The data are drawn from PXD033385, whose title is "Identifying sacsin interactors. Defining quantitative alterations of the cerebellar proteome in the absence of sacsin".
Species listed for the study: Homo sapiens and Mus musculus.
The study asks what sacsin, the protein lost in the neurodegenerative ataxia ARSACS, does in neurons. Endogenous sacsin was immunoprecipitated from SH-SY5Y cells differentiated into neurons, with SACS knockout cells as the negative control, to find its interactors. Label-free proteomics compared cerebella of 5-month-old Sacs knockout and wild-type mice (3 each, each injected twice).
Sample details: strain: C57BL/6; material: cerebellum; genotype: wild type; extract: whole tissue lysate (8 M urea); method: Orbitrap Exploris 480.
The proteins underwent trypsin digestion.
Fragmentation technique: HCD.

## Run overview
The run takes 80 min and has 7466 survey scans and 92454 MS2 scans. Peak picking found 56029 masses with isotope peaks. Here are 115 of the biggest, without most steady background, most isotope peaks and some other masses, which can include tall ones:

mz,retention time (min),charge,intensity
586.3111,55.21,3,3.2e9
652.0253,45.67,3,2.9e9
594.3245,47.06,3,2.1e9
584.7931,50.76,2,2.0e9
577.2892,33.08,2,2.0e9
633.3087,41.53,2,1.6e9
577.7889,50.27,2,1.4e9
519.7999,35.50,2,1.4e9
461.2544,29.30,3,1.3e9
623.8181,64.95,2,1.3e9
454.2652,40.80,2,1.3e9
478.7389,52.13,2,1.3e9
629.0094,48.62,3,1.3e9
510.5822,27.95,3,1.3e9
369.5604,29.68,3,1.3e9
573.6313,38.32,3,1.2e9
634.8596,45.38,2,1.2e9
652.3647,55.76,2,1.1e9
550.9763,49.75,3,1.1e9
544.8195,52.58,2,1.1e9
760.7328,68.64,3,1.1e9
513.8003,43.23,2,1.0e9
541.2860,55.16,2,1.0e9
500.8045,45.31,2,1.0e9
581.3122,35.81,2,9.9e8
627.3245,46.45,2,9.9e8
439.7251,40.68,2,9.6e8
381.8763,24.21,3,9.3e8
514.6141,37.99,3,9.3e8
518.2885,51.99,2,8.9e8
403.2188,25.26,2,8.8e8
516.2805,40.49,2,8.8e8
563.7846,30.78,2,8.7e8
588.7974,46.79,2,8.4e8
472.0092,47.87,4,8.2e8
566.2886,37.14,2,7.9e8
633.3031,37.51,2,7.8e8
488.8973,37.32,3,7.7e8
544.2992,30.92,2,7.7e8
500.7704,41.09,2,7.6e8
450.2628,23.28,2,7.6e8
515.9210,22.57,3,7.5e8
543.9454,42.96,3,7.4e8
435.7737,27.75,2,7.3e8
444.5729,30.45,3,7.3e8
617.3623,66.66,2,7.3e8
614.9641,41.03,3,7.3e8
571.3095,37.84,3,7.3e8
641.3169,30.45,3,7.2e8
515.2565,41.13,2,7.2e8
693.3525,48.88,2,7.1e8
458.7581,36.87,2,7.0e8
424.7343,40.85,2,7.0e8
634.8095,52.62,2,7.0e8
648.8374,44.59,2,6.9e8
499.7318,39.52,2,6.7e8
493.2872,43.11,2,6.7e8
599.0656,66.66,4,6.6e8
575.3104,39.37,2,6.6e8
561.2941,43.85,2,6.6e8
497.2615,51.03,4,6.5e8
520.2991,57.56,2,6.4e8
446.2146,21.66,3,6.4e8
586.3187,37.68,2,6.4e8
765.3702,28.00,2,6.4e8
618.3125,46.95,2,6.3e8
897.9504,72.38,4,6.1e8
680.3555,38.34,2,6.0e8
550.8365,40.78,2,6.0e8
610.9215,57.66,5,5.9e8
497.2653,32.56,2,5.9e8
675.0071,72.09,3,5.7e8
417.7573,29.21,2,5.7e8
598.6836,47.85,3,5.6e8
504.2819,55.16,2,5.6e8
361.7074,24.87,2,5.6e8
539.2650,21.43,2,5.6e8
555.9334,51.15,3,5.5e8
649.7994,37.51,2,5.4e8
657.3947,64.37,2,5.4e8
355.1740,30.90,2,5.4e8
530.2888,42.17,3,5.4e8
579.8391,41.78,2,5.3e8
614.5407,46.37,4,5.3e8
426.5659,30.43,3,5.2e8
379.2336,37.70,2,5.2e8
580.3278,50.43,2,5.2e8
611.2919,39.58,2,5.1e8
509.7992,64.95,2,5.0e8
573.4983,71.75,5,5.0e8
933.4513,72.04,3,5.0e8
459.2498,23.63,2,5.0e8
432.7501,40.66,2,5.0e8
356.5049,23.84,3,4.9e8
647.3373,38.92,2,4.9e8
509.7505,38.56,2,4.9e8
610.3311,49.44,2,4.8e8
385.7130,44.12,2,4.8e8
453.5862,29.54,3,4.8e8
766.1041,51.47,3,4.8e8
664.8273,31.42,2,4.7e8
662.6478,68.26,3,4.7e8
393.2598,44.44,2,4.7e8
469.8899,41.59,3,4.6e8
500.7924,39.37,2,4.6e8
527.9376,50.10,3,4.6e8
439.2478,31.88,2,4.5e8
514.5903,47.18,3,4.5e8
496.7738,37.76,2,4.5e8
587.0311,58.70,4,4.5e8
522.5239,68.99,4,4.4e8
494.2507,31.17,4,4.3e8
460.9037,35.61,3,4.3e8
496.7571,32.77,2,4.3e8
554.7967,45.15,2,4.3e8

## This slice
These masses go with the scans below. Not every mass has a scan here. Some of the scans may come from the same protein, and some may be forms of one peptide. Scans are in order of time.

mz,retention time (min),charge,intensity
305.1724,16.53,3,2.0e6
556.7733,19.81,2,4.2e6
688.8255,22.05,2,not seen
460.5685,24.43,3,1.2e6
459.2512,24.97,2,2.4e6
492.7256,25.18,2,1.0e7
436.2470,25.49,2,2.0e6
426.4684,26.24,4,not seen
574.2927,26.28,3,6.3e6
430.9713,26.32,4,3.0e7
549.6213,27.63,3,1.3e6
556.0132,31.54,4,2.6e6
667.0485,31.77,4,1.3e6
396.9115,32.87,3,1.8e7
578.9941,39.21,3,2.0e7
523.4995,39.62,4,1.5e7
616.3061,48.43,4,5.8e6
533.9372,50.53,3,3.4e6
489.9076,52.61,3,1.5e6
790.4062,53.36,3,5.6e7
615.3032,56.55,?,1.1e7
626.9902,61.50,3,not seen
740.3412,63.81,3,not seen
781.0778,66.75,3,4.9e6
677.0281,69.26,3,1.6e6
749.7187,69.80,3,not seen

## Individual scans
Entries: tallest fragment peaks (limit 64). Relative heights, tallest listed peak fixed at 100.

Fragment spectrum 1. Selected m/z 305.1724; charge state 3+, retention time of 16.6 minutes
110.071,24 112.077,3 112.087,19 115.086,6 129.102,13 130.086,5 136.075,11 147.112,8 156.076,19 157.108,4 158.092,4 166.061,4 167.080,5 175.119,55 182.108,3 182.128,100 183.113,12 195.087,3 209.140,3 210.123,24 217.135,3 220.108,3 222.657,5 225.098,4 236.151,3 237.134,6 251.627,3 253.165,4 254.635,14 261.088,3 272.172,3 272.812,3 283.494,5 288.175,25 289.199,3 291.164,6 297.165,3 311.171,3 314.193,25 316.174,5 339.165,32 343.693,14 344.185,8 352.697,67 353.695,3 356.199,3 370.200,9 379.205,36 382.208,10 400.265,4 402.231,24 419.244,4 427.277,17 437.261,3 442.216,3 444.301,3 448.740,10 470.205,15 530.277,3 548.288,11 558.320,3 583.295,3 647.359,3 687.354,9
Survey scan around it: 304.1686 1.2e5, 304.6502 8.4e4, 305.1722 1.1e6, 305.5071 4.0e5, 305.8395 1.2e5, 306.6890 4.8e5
Marked peaks: nothing assigned
Best match: not identified

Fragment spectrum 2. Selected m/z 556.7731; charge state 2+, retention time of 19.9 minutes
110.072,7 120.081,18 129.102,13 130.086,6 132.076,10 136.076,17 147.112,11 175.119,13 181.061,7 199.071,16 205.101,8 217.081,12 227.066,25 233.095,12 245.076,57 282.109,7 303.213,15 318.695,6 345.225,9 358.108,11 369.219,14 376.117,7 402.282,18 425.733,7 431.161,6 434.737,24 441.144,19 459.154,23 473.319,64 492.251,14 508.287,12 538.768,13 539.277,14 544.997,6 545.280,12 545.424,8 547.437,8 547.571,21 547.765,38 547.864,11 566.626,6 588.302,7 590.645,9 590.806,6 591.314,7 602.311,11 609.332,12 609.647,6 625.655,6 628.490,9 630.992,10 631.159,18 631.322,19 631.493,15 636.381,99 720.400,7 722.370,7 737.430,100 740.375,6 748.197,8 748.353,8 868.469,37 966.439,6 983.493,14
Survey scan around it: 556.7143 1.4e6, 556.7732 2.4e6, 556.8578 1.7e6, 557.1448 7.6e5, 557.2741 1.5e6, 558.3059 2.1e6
Marked peaks:
129.102 y1-H2O
130.086 y1-NH3
136.076 imm(Y)
147.112 y1
205.101 int MT-CO
217.081 a2
227.066 b2-H2O
233.095 int MT
245.076 b2
303.213 y2
318.695 y5++
358.108 b3-H2O
369.219 y6++
376.117 b3
402.282 y3
425.733 y7-H2O++
434.737 y7++
459.154 b4-H2O
473.319 y4
492.251 y8++
547.765 precursor-H2O++
636.381 y5
720.400 y6-NH3
737.430 y6
868.469 y7
966.439 b8
983.493 y8
Best match: EDMTYAVRK, 0.99
Source protein: Serine/arginine-rich splicing factor 1 (Srsf1, Q6PDM2)

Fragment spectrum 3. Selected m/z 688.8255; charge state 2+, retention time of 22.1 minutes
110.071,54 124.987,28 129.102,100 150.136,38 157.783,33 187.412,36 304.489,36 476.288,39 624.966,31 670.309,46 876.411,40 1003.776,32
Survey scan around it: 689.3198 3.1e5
Marked peaks:
129.102 y1-H2O
876.411 y7
Best match: KWDADEDVDRK, 0.50
Source protein: Glucose-induced degradation protein 4 homolog (Gid4, Q9CPY6), if the peptide is right

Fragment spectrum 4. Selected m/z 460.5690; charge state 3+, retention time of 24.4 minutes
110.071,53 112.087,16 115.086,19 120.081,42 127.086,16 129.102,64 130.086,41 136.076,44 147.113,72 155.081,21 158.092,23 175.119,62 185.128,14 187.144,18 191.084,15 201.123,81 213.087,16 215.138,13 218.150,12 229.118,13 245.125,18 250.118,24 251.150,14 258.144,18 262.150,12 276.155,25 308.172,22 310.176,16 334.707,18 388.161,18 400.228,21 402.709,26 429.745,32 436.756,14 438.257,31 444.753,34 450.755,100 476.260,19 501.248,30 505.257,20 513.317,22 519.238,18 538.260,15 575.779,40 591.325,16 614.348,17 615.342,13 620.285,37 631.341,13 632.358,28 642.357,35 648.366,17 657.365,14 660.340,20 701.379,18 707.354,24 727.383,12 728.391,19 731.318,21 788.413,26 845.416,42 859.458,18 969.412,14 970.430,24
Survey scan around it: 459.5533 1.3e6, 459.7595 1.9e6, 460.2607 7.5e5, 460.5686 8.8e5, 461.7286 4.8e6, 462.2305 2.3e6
Marked peaks:
110.071 imm(H)
129.102 y1-H2O
130.086 y1-NH3
147.113 y1
258.144 y2-H2O
276.155 y2
308.172 int GLH
476.260 int HLPQ
505.257 y4
614.348 b6-H2O
620.285 y5
632.358 b6
731.318 y6-NH3
845.416 y7
Best match: NGLHLPQDTQEK, 0.99
Source protein: Thimet oligopeptidase (Thop1, Q8C1A5)

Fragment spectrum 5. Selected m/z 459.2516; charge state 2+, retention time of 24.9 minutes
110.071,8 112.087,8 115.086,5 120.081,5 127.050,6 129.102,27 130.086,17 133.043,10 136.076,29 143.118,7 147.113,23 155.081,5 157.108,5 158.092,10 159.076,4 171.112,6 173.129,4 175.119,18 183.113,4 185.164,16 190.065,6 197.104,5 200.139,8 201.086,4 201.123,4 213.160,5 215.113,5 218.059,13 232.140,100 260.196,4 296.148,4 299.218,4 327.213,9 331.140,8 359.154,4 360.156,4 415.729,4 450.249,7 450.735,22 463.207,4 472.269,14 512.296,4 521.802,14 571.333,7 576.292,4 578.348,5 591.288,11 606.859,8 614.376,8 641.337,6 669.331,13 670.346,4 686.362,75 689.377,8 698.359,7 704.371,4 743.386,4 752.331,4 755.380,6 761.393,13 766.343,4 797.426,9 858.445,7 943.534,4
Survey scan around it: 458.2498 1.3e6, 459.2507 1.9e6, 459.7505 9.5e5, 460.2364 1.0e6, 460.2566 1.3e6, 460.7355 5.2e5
Marked peaks:
112.087 imm(R-NH3)
120.081 imm(F)
143.118 int GL-CO
157.108 y1-H2O
158.092 y1-NH3
171.112 int GL
175.119 y1
197.104 b2-NH3
215.113 y2-NH3
232.140 y2
296.148 y5++
299.218 a3
327.213 b3
360.156 int PFD
450.249 precursor-H2O++
450.735 precursor-NH3++
571.333 b5
591.288 y5
669.331 b6-NH3
686.362 b6
704.371 y6
743.386 b7
761.393 y7
Best match: RGLPFDGR, 0.99
Source protein: Thimet oligopeptidase (Thop1, Q8C1A5)

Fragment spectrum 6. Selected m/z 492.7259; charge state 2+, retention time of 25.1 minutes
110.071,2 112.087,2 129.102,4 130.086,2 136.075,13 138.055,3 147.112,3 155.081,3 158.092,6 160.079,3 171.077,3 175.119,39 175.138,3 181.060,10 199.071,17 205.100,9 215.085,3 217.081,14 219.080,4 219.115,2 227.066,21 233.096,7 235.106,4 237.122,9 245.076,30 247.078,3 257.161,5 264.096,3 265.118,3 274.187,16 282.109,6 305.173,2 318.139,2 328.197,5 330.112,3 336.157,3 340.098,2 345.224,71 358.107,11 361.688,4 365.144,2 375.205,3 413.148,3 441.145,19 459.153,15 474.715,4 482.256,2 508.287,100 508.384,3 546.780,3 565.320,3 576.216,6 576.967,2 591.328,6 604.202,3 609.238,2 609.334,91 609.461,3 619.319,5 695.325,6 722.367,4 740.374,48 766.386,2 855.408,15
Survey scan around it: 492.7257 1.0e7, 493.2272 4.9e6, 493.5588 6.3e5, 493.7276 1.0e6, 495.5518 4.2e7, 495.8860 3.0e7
Relative to scan 2, the neutral mass is about 128.09 Da lighter. Shared peaks include that scan's b2. Shifted by that mass: scan 2's y2 to 175.119 (y1 here), y3 to 274.187 (y2 here), y4 to 345.224 (y3 here), y5 to 508.287 (y4 here), y6 to 609.334 (y5 here).
Marked peaks:
112.087 imm(R-NH3)
136.075 imm(Y)
158.092 y1-NH3
175.119 y1
205.100 int MT-CO
215.085 int MT-H2O
217.081 a2
227.066 b2-H2O
233.096 int MT
235.106 int YA
237.122 int TY-CO
245.076 b2
257.161 y2-NH3
265.118 int TY
274.187 y2
305.173 y5++
328.197 y3-NH3
336.157 int TYA
345.224 y3
358.107 b3-H2O
361.688 y6-H2O++
459.153 b4-H2O
508.287 y4
591.328 y5-H2O
609.334 y5
722.367 y6-H2O
740.374 y6
855.408 y7
Best match: EDMTYAVR, 0.99
Source protein: Serine/arginine-rich splicing factor 1 (Srsf1, Q6PDM2)

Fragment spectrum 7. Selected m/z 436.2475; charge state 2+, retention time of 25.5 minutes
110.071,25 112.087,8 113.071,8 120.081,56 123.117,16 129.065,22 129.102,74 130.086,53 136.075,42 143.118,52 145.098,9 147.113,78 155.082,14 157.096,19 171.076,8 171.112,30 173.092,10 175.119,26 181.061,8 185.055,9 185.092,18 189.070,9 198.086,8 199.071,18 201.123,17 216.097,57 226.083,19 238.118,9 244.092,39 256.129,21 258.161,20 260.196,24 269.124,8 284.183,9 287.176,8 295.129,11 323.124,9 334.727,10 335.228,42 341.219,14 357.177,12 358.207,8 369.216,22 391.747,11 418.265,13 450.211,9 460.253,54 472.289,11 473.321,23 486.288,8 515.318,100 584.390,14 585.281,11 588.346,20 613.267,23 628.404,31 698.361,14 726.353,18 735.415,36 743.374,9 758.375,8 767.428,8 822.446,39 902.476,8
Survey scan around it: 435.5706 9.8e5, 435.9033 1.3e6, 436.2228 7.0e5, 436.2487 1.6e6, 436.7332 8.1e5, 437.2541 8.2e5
Marked peaks:
129.102 y1-H2O
130.086 y1-NH3
147.113 y1
201.123 y4-NH3++
216.097 a2
226.083 b2-H2O
238.118 int PSA-H2O
244.092 b2
256.129 int PSA
258.161 y5++
260.196 y2
357.177 b3
369.216 int LPSA
418.265 y4
515.318 y5
628.404 y6
Best match: NELPSAIK, 0.99
Source protein: Sodium-coupled neutral amino acid symporter 1 (Slc38a1, Q8K2P7)
Probable second peptide in the scan: VATNPSFDGRLK, charge 3, m/z 435.57; its peaks: b2 171.112, y4 473.321, y5 588.346, y6 735.415, y7 822.446

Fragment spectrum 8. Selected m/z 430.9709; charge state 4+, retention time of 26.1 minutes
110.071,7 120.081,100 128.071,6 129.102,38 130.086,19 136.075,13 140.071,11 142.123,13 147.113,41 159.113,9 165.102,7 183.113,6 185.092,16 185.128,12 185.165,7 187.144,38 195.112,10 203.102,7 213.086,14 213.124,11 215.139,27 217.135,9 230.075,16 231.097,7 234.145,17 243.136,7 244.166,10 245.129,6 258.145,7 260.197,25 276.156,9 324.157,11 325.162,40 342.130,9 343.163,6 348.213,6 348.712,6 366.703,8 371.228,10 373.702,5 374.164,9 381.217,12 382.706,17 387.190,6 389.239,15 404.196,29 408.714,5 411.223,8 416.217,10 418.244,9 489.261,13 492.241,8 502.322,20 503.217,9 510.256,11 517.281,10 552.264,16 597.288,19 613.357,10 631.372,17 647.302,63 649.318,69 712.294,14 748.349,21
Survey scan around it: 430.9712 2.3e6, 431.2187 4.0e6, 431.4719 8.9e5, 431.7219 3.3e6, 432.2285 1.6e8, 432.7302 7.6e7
Marked peaks:
110.071 imm(H)
120.081 imm(F)
129.102 b2++
130.086 y1-NH3
147.113 y1
234.145 y2
258.145 int ASV
373.702 b7-H2O++
381.217 y3
382.706 b7++
489.261 b9++
492.241 y4-H2O
510.256 y4
597.288 y5
Best match: KKHPDASVNFSEFSK, 0.99
Source protein: High mobility group protein B1 (Hmgb1, P63158)

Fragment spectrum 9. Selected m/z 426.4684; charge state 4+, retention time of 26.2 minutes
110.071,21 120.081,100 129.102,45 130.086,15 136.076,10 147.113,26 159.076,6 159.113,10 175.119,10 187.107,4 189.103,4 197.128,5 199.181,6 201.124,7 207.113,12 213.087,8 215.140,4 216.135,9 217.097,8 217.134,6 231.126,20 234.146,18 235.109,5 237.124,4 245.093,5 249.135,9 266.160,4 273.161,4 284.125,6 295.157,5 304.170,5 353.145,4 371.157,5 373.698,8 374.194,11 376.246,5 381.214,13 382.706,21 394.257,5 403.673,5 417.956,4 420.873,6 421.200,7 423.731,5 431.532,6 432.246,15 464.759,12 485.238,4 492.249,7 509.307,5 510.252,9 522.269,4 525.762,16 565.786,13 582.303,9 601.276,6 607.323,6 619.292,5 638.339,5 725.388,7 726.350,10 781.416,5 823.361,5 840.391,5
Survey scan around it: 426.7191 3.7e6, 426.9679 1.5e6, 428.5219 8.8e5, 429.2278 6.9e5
Against scan 8, this peptide measures about 18.01 Da lighter. The peaks in common include scan 8's b2++, b7++, y1, y2, y3 and y4.
Marked peaks:
110.071 imm(H)
120.081 imm(F)
129.102 b2++
130.086 y1-NH3
147.113 y1
159.076 int AS
159.113 int SV-CO
187.107 int SV
189.103 int FS[Dehydrated]-CO
207.113 int FS-CO
213.087 int PD
216.135 y2-H2O
217.097 int FS[Dehydrated]
234.146 y2
235.109 int FS
266.160 int KH
284.125 int PDA
295.157 b5-NH3++
371.157 int PDAS
373.698 b7-H2O++
374.194 b7-NH3++
376.246 b3-H2O
381.214 y3
382.706 b7++
394.257 b3
423.731 b8-NH3++
432.246 b8++
492.249 y4-H2O
510.252 y4
726.350 y6
823.361 y7-NH3
840.391 y7
Best match: KKHPDASVNFS[Dehydrated]EFSK, 0.65; else KKHPDASVNFSE[Dehydrated]FSK, 0.25
Source protein: High mobility group protein B1 (Hmgb1, P63158)

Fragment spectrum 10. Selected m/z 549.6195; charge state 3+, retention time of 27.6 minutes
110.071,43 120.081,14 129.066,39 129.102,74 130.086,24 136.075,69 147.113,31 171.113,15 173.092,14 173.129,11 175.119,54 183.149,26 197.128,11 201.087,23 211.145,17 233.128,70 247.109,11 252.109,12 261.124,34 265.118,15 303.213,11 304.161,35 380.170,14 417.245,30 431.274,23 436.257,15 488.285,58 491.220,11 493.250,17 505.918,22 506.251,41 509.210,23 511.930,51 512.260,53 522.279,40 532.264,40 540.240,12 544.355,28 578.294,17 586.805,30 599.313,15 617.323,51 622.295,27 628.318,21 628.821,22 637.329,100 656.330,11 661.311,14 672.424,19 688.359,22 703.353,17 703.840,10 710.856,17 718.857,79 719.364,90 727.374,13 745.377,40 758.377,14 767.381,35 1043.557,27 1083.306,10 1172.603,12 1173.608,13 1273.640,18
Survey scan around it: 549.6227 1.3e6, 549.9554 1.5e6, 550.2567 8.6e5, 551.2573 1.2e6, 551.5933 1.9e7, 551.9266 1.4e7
Marked peaks:
129.102 y1-H2O
130.086 y1-NH3
136.075 imm(Y)
147.113 y1
183.149 a2
211.145 b2
303.213 y2
431.274 y3
436.257 y7++
522.279 y9++
544.355 y4
578.294 y10-NH3++
586.805 y10++
628.318 y11-H2O++
628.821 y11-NH3++
637.329 y11++
661.311 b6
672.424 y5
718.857 y12++
719.364 y12++ 13C
758.377 y13-H2O++
767.381 y13++
1043.557 y9
1172.603 y10
1173.608 y10 13C
1273.640 y11
Best match: LPYTEGDAQQLQRK, 0.99
Source protein: Rap1 GTPase-activating protein 1 (Rap1gap, A2ALS5)

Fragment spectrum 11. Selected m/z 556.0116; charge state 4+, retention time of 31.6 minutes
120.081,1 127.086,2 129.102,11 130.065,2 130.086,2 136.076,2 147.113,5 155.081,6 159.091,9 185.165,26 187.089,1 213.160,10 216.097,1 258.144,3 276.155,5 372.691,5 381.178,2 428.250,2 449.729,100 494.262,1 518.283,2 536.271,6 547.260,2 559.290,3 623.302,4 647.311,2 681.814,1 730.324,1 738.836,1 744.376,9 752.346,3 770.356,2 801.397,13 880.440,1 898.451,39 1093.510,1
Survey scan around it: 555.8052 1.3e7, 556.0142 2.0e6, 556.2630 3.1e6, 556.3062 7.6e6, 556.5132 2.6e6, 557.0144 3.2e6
Marked peaks:
129.102 y1-H2O
130.086 y1-NH3
136.076 imm(Y)
147.113 y1
159.091 imm(W)
258.144 y2-H2O
276.155 y2
428.250 b4
536.271 y4
547.260 y9++
559.290 b5
681.814 y12++
730.324 y13-NH3++
738.836 y13++
1093.510 y9
Best match: KLGEMWNN[Ammonia-loss]TAADDKQPYEK, 0.30; else KLGEMWN[Ammonia-loss]NTAADDKQPYEK, 0.05
Source protein: High mobility group protein B1 (Hmgb1, P63158), if the peptide is right

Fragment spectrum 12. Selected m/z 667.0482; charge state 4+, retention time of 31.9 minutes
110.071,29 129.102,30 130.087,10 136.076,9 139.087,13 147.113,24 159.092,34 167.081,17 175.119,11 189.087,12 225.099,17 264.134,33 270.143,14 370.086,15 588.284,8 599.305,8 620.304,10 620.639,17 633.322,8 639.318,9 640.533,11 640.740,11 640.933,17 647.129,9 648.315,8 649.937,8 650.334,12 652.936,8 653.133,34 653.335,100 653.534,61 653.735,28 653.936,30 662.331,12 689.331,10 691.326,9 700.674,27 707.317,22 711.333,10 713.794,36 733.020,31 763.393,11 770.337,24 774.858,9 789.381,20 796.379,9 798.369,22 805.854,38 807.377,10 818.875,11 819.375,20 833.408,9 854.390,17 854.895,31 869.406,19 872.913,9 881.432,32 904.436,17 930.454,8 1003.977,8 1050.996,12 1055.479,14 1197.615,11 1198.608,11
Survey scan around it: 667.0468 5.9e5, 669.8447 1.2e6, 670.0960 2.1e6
Marked peaks:
110.071 imm(H)
129.102 y1-H2O
130.087 y1-NH3
136.076 imm(Y)
147.113 y1
159.092 imm(W)
225.099 b2
620.304 y11++
711.333 y6
713.794 b13++
770.337 b14++
798.369 y7
805.854 b15++
869.406 y8
1055.479 y9
Best match: HSPESSRGQC[Carbamidomethyl]GENLAWASYDQTGK, 0.90
Source protein: Golgi-associated plant pathogenesis-related protein 1 (Glipr2, Q9CYL5)

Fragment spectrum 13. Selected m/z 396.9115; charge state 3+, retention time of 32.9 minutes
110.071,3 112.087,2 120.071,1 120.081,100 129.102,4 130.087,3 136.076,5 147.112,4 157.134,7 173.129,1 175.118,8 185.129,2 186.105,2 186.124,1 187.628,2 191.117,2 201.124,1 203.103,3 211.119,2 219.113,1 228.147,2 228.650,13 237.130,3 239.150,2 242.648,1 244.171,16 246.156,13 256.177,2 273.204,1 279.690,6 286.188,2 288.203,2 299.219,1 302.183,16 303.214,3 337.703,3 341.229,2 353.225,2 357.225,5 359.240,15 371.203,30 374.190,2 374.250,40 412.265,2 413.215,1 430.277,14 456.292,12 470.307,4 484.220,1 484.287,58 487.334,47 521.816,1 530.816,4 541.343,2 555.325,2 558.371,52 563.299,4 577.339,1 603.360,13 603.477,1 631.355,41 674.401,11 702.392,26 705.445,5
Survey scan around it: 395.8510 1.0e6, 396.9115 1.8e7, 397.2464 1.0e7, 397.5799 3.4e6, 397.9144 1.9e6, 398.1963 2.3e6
Marked peaks:
112.087 imm(R-NH3)
120.081 b2-NH3++
129.102 y1-H2O
130.087 y1-NH3
147.112 y1
157.134 int AL-CO
185.129 int AL
186.105 b3++
187.628 y3++
191.117 int FA-CO
219.113 int FA
228.147 int AR
239.150 b2-NH3
242.648 b4++
244.171 y4++
256.177 b2
279.690 y5++
286.188 y2-NH3
303.214 y2
341.229 int LAR
353.225 y6++
357.225 y3-NH3
371.203 b3
374.250 y3
412.265 int ALAR
456.292 a4
470.307 y4-NH3
484.287 b4
487.334 y4
521.816 b9++
541.343 y5-NH3
558.371 y5
603.360 a5
631.355 b5
674.401 a6
702.392 b6
705.445 y6
Best match: VRDLFALARK, 0.99
Source protein: Mitochondrial inner membrane m-AAA protease component AFG3L2 (Afg3l2, Q8JZQ2)

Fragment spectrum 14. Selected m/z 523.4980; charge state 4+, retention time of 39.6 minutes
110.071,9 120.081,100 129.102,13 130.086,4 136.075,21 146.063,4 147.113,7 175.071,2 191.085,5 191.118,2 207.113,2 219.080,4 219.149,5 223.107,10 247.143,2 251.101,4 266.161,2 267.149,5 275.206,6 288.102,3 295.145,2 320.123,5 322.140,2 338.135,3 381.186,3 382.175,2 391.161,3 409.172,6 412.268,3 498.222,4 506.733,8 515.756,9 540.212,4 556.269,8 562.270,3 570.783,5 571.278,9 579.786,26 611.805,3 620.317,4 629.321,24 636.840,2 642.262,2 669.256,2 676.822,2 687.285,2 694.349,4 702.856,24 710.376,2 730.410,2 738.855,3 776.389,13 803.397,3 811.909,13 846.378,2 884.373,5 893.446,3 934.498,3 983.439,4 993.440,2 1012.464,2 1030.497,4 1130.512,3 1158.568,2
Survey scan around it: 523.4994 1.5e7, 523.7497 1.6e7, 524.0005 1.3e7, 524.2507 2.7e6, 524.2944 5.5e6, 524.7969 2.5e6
Marked peaks:
110.071 imm(H)
120.081 imm(F)
129.102 y1-H2O
130.086 y1-NH3
136.075 imm(Y)
147.113 y1
175.071 int SS
191.085 a2
219.080 b2
219.149 int FV-CO
223.107 int SY-CO
247.143 int FV
251.101 int SY
266.161 int HK
267.149 int FF-CO
275.206 y2
288.102 b3-H2O
295.145 int FF
320.123 int SSY-H2O
322.140 int SYA
338.135 int SSY
382.175 int YAF
409.172 int SSYA
412.268 y3
515.756 y8++
540.212 b5
570.783 y9-H2O++
571.278 y9-NH3++
579.786 y9++
620.317 y10-H2O++
629.321 y10++
687.285 b6
694.349 y11-NH3++
702.856 y11++
776.389 y12++
803.397 y13-NH3++
811.909 y13++
893.446 y14++
1158.568 y9
Best match: MSSYAFFVQTCREEHKK, 0.99
Source protein: High mobility group protein B1 (Hmgb1, P63158) (or a close relative)

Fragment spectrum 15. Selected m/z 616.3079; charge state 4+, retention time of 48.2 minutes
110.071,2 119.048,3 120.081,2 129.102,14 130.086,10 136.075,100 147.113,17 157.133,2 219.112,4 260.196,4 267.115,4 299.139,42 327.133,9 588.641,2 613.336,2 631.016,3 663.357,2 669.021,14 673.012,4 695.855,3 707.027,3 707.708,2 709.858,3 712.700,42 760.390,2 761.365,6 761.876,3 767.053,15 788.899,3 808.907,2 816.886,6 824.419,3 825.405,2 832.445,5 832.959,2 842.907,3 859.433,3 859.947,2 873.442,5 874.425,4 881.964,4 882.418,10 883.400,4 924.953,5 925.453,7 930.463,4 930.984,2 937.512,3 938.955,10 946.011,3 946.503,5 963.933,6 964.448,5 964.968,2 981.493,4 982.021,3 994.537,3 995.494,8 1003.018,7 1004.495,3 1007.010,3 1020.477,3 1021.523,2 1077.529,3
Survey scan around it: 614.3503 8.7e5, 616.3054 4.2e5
Marked peaks:
129.102 y1-H2O
130.086 y1-NH3
136.075 imm(Y)
147.113 y1
260.196 y2
299.139 a2
327.133 b2
631.016 y15+++
669.021 y16+++
712.700 y17+++
767.053 y18+++
832.445 y13++
881.964 y14++
946.011 y15++
1003.018 y16++
Best match: YYMNQVEETRYRVDQNLLK, 0.90
Source protein: Thimet oligopeptidase (Thop1, Q8C1A5)

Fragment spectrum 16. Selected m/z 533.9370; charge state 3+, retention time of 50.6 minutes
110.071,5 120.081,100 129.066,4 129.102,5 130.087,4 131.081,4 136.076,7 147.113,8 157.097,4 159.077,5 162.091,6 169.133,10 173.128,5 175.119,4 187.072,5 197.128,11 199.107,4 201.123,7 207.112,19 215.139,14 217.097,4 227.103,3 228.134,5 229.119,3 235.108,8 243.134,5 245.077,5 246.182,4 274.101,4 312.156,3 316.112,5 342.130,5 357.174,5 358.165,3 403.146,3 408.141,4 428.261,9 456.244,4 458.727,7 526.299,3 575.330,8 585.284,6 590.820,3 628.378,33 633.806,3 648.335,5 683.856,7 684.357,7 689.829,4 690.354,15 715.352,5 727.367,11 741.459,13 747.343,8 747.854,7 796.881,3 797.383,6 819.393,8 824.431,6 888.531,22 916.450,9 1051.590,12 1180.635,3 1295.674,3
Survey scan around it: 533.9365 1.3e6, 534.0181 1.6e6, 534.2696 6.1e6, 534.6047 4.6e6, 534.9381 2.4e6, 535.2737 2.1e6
Marked peaks:
120.081 imm(F)
175.119 y1
228.134 b2
342.130 int PED
357.174 b3
428.261 y4
456.244 b4
458.727 y8++
575.330 y5
585.284 b5
684.357 b6
690.354 y6
819.393 y7
916.450 y8
Best match: VQEVEVPEDFGPVR, 0.99
Source protein: Echinoderm microtubule-associated protein-like 2 (Eml2, Q7TNG5)

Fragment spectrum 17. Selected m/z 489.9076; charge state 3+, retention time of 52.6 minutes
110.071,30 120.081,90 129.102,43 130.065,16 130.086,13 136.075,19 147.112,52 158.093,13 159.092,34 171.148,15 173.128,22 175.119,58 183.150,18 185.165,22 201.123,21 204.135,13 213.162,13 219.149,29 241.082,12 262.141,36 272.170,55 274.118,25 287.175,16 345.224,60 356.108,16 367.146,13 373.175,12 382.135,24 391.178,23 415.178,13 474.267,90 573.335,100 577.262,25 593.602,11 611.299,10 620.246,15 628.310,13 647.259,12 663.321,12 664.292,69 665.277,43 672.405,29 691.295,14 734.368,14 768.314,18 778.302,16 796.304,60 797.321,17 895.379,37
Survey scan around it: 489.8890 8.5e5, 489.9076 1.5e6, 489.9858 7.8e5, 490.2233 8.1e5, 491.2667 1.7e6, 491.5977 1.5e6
Marked peaks:
110.071 imm(H)
158.093 y1-NH3
159.092 imm(W)
175.119 y1
287.175 y5++
345.224 y3
382.135 b3
415.178 int PWM
474.267 y4
573.335 y5
647.259 b5-H2O
672.405 y6
768.314 a6
778.302 b6-H2O
796.304 b6
895.379 b7
Best match: EDHPWMVVEGIR, 0.99
Source protein: Fibronectin type III and SPRY domain-containing protein 1 (Fsd1, Q7TPM6)

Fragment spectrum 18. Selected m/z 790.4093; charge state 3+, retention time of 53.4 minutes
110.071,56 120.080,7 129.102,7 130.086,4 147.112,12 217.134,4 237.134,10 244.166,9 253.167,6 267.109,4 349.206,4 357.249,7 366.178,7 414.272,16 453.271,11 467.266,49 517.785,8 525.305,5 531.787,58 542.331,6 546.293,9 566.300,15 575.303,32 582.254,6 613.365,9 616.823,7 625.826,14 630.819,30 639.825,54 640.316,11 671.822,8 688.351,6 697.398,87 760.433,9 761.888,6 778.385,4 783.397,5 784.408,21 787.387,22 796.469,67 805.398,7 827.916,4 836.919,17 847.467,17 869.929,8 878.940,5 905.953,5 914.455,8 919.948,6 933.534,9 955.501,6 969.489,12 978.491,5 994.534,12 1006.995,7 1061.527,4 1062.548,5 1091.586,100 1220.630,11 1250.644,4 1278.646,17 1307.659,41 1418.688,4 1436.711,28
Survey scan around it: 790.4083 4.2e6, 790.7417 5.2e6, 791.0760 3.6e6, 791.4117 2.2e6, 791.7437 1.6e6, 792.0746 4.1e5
Marked peaks:
110.071 imm(H)
120.080 imm(F)
129.102 y1-H2O
130.086 y1-NH3
147.112 y1
237.134 int VH
253.167 b2-NH3
267.109 int HE
349.206 b7++
357.249 y3
366.178 int VHE
414.272 y4
467.266 b9++
525.305 y5-NH3
531.787 b10++
542.331 y5
546.293 y10++
566.300 b11-H2O++
575.303 b11++
613.365 y6
630.819 b12-H2O++
639.825 b12++
688.351 b13++
697.398 b7
760.433 y7
761.888 b14++
778.385 y14-H2O++
784.408 precursor-H2O+++
787.387 y14++
796.469 b8
805.398 b15++
827.916 y15-H2O++
836.919 y15++
847.467 y8
869.929 b16-H2O++
878.940 b16++
914.455 b17++
933.534 b9
969.489 b18-H2O++
978.491 b18++
994.534 y9
1006.995 b19++
1091.586 y10
1220.630 y11
1250.644 a12
1278.646 b12
1307.659 y12
1418.688 y13-H2O
1436.711 y13
Best match: IRGAALDVHESEPFSFAQGPLK, 0.99
Source protein: C-terminal-binding protein 2 (Ctbp2, P56546)

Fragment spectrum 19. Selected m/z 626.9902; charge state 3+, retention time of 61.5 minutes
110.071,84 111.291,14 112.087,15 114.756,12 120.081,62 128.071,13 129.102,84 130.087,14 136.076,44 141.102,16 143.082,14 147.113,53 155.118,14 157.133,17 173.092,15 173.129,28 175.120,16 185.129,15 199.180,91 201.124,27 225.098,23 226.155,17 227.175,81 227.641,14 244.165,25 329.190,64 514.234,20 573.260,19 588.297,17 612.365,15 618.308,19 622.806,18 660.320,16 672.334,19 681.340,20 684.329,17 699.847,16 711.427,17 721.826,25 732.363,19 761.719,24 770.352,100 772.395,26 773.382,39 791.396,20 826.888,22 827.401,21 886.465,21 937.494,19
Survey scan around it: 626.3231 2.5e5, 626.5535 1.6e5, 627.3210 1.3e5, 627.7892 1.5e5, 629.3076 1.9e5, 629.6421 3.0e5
Marked peaks:
110.071 imm(H)
112.087 imm(R-NH3)
173.129 int TV-CO
175.120 y1
199.180 a2
201.124 int TV
227.175 b2
329.190 y3
573.260 y5
672.334 y6
721.826 y12++
770.352 y13++
773.382 y7
826.888 y14++
886.465 y8
Best match: LLLPGW[Oxidation]C[Carbamidomethyl]HLTVEDGPR, 0.40; else LLLPGWC[Carbamidomethyl]H[Oxidation]LTVEDGPR, 0.15; else LLLP[Oxidation]GWC[Carbamidomethyl]HLTVEDGPR, 0.15
Source protein: Neurochondrin (Ncdn, Q9Z0E0), if the peptide is right

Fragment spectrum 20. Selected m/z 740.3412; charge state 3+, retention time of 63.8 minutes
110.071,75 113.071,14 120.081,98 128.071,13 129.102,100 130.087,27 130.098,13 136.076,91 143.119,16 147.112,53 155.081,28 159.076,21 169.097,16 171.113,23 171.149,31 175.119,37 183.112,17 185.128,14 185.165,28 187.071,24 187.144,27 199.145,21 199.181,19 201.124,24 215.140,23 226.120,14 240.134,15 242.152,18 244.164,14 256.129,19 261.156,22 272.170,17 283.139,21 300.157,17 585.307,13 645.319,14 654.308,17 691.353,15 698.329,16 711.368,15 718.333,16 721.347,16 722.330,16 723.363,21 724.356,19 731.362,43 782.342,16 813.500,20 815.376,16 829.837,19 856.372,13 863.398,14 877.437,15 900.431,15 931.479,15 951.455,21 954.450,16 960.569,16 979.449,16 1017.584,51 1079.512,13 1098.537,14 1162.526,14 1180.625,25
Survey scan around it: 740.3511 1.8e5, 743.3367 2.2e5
Marked peaks: nothing assigned
Best match: no reliable match

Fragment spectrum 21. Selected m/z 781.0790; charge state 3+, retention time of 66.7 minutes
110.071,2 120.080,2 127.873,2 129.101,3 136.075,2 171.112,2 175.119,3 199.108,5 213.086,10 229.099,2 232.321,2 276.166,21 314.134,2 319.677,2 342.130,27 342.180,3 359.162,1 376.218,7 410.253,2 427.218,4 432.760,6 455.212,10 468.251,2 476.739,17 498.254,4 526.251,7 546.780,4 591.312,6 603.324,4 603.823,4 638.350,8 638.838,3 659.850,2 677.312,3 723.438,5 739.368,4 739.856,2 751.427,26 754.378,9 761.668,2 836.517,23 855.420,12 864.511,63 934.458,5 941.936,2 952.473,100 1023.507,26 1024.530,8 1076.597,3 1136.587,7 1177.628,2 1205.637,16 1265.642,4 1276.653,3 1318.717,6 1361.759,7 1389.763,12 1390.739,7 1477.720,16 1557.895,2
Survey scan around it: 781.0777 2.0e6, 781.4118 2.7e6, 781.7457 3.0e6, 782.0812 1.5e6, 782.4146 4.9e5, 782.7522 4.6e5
Marked peaks:
136.075 imm(Y)
171.112 int PT-CO
175.119 y1
199.108 int PT
213.086 int PD
229.099 int PM
276.166 y2
319.677 b6++
342.130 int PDE
376.218 b7++
410.253 b4
432.760 b8++
455.212 int IPDE
476.739 y8++
526.251 int PDELA
591.312 y5
603.324 b11++
603.823 b11++ 13C
638.350 b6
659.850 b12++
677.312 int PTYSLD
723.438 a7
739.368 y13++
751.427 b7
754.378 y6
836.517 a8
855.420 y7
864.511 b8
934.458 y8-H2O
952.473 y8
1023.507 y9
1024.530 b19-H2O++
1076.597 b10
1136.587 y10
1205.637 b11
1265.642 y11
1318.717 b12
1361.759 a13
1389.763 b13
1477.720 y13
Best match: GRPVPMLIPDELAPTYSLDTR, 0.99
Source protein: Echinoderm microtubule-associated protein-like 2 (Eml2, Q7TNG5)

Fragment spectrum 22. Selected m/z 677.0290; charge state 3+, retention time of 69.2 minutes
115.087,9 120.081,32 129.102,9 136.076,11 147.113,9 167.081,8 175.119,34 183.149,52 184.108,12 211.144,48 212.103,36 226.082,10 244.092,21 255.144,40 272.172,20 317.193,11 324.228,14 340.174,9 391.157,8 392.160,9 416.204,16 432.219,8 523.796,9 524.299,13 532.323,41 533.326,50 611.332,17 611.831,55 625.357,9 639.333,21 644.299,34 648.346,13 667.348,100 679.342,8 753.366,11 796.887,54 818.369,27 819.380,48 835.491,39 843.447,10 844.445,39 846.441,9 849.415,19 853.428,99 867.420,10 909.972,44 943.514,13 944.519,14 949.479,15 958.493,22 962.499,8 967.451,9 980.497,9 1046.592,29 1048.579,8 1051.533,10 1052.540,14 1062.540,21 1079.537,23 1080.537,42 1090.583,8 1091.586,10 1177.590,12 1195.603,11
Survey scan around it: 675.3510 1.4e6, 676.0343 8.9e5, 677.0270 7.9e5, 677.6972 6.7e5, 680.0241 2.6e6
Marked peaks:
120.081 imm(F)
175.119 y1
183.149 a2
211.144 b2
317.193 y3
324.228 b3
432.219 y4
639.333 y18+++
644.299 y6
753.366 y14++
796.887 y15++
853.428 y16++
909.972 y17++
958.493 y18++
Best match: IPILSTFLTARGDPDDAAR, 0.99
Source protein: Neurochondrin (Ncdn, Q9Z0E0)
Probable second peptide in the scan: TPAPSPQTSLPNPITYLTK, charge 3, m/z 676.03; its peaks: y1 147.113, y5 625.357, b7 679.342, y7 835.491, b9 867.420, y9 1046.592

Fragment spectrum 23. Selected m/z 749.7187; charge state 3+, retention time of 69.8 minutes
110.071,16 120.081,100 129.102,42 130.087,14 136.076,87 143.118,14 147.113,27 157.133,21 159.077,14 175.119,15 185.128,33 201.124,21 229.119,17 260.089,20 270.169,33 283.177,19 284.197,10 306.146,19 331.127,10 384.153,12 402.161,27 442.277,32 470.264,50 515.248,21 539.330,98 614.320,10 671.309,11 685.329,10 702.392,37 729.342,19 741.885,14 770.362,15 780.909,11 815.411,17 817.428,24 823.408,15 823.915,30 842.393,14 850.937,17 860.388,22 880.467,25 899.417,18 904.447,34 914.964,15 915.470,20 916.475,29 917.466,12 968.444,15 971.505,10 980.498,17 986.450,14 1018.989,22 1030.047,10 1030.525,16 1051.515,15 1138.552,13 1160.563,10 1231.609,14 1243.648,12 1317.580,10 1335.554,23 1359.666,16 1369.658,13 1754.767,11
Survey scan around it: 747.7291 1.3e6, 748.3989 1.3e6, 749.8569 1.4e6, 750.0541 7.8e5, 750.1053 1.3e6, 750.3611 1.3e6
Marked peaks:
120.081 imm(F)
129.102 y1-H2O
130.087 y1-NH3
147.113 y1
159.077 b2
306.146 b3
470.264 y4
685.329 y13++
741.885 y14++
815.411 y15++
823.408 b16-NH3++
850.937 y16++
914.964 y17++
915.470 y17++ 13C
971.505 y18++
980.498 y9-H2O
1369.658 y13
Best match: SAFLQAFLGNSLGEARDPPEK, 0.90
Source protein: Mitochondrial Rho GTPase 2 (Rhot2, Q8JZN7)
Probable second peptide in the scan: SGDAAIVDMVPGKPMC[Carbamidomethyl]VESFSDYPPLGR, charge 4, m/z 749.60; its peaks: y1 175.119, b3 260.089, b4 331.127, b5 402.161, y4 442.277, b6 515.248, y5 539.330, y6 702.392, b8 729.342, b9 860.388, y8 904.447, y9 1051.515, y10 1138.552

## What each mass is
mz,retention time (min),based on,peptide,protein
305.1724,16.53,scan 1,unassigned,-
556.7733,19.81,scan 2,EDMTYAVRK,Srsf1
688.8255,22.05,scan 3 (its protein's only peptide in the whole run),KWDADEDVDRK (uncertain),"Gid4, if the peptide is right (rests on one peptide)"
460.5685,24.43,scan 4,NGLHLPQDTQEK,Thop1
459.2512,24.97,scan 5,RGLPFDGR,Thop1
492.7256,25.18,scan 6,EDMTYAVR,Srsf1
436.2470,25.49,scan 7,NELPSAIK,Slc38a1
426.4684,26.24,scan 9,KKHPDASVNFS[Dehydrated]EFSK (site uncertain),Hmgb1
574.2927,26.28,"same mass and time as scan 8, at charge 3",KKHPDASVNFSEFSK,Hmgb1
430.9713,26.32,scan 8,KKHPDASVNFSEFSK,Hmgb1
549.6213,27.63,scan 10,LPYTEGDAQQLQRK,Rap1gap
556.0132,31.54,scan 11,KLGEMWNN[Ammonia-loss]TAADDKQPYEK (only a guess),"Hmgb1, if the peptide is right"
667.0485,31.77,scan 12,HSPESSRGQC[Carbamidomethyl]GENLAWASYDQTGK,Glipr2
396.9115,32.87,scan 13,VRDLFALARK,Afg3l2
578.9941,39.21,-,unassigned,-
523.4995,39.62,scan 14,MSSYAFFVQTCREEHKK,Hmgb1 (or a close relative)
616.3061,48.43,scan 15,YYMNQVEETRYRVDQNLLK,Thop1
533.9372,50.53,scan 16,VQEVEVPEDFGPVR,Eml2
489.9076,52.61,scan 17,EDHPWMVVEGIR,Fsd1
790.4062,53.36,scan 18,IRGAALDVHESEPFSFAQGPLK,Ctbp2
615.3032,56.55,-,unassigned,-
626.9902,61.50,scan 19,LLLPGW[Oxidation]C[Carbamidomethyl]HLTVEDGPR (only a guess),"Ncdn, if the peptide is right"
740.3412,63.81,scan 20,unassigned,-
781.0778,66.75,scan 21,GRPVPMLIPDELAPTYSLDTR,Eml2
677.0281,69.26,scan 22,IPILSTFLTARGDPDDAAR,Ncdn
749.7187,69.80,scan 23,SAFLQAFLGNSLGEARDPPEK,Rhot2

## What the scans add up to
- Scans 2 and 6: 2 peptides of Serine/arginine-rich splicing factor 1 (Srsf1, Q6PDM2). These scans cover residues 166-174 of its 248 residues.
- Scans 4, 5 and 15: 3 peptides of Thimet oligopeptidase (Thop1, Q8C1A5). These scans cover residues 152-163, 324-331 and 339-357 of its 687 residues.
- Scans 8, 9 and 14: 2 peptides of High mobility group protein B1 (Hmgb1, P63158). These scans cover residues 13-43 of its 215 residues. 1 of the peptides could also come from a close relative. Scan 11 may belong here too.
- Scans 16 and 21: 2 peptides of Echinoderm microtubule-associated protein-like 2 (Eml2, Q7TNG5). These scans cover residues 27-47 and 328-341 of its 649 residues.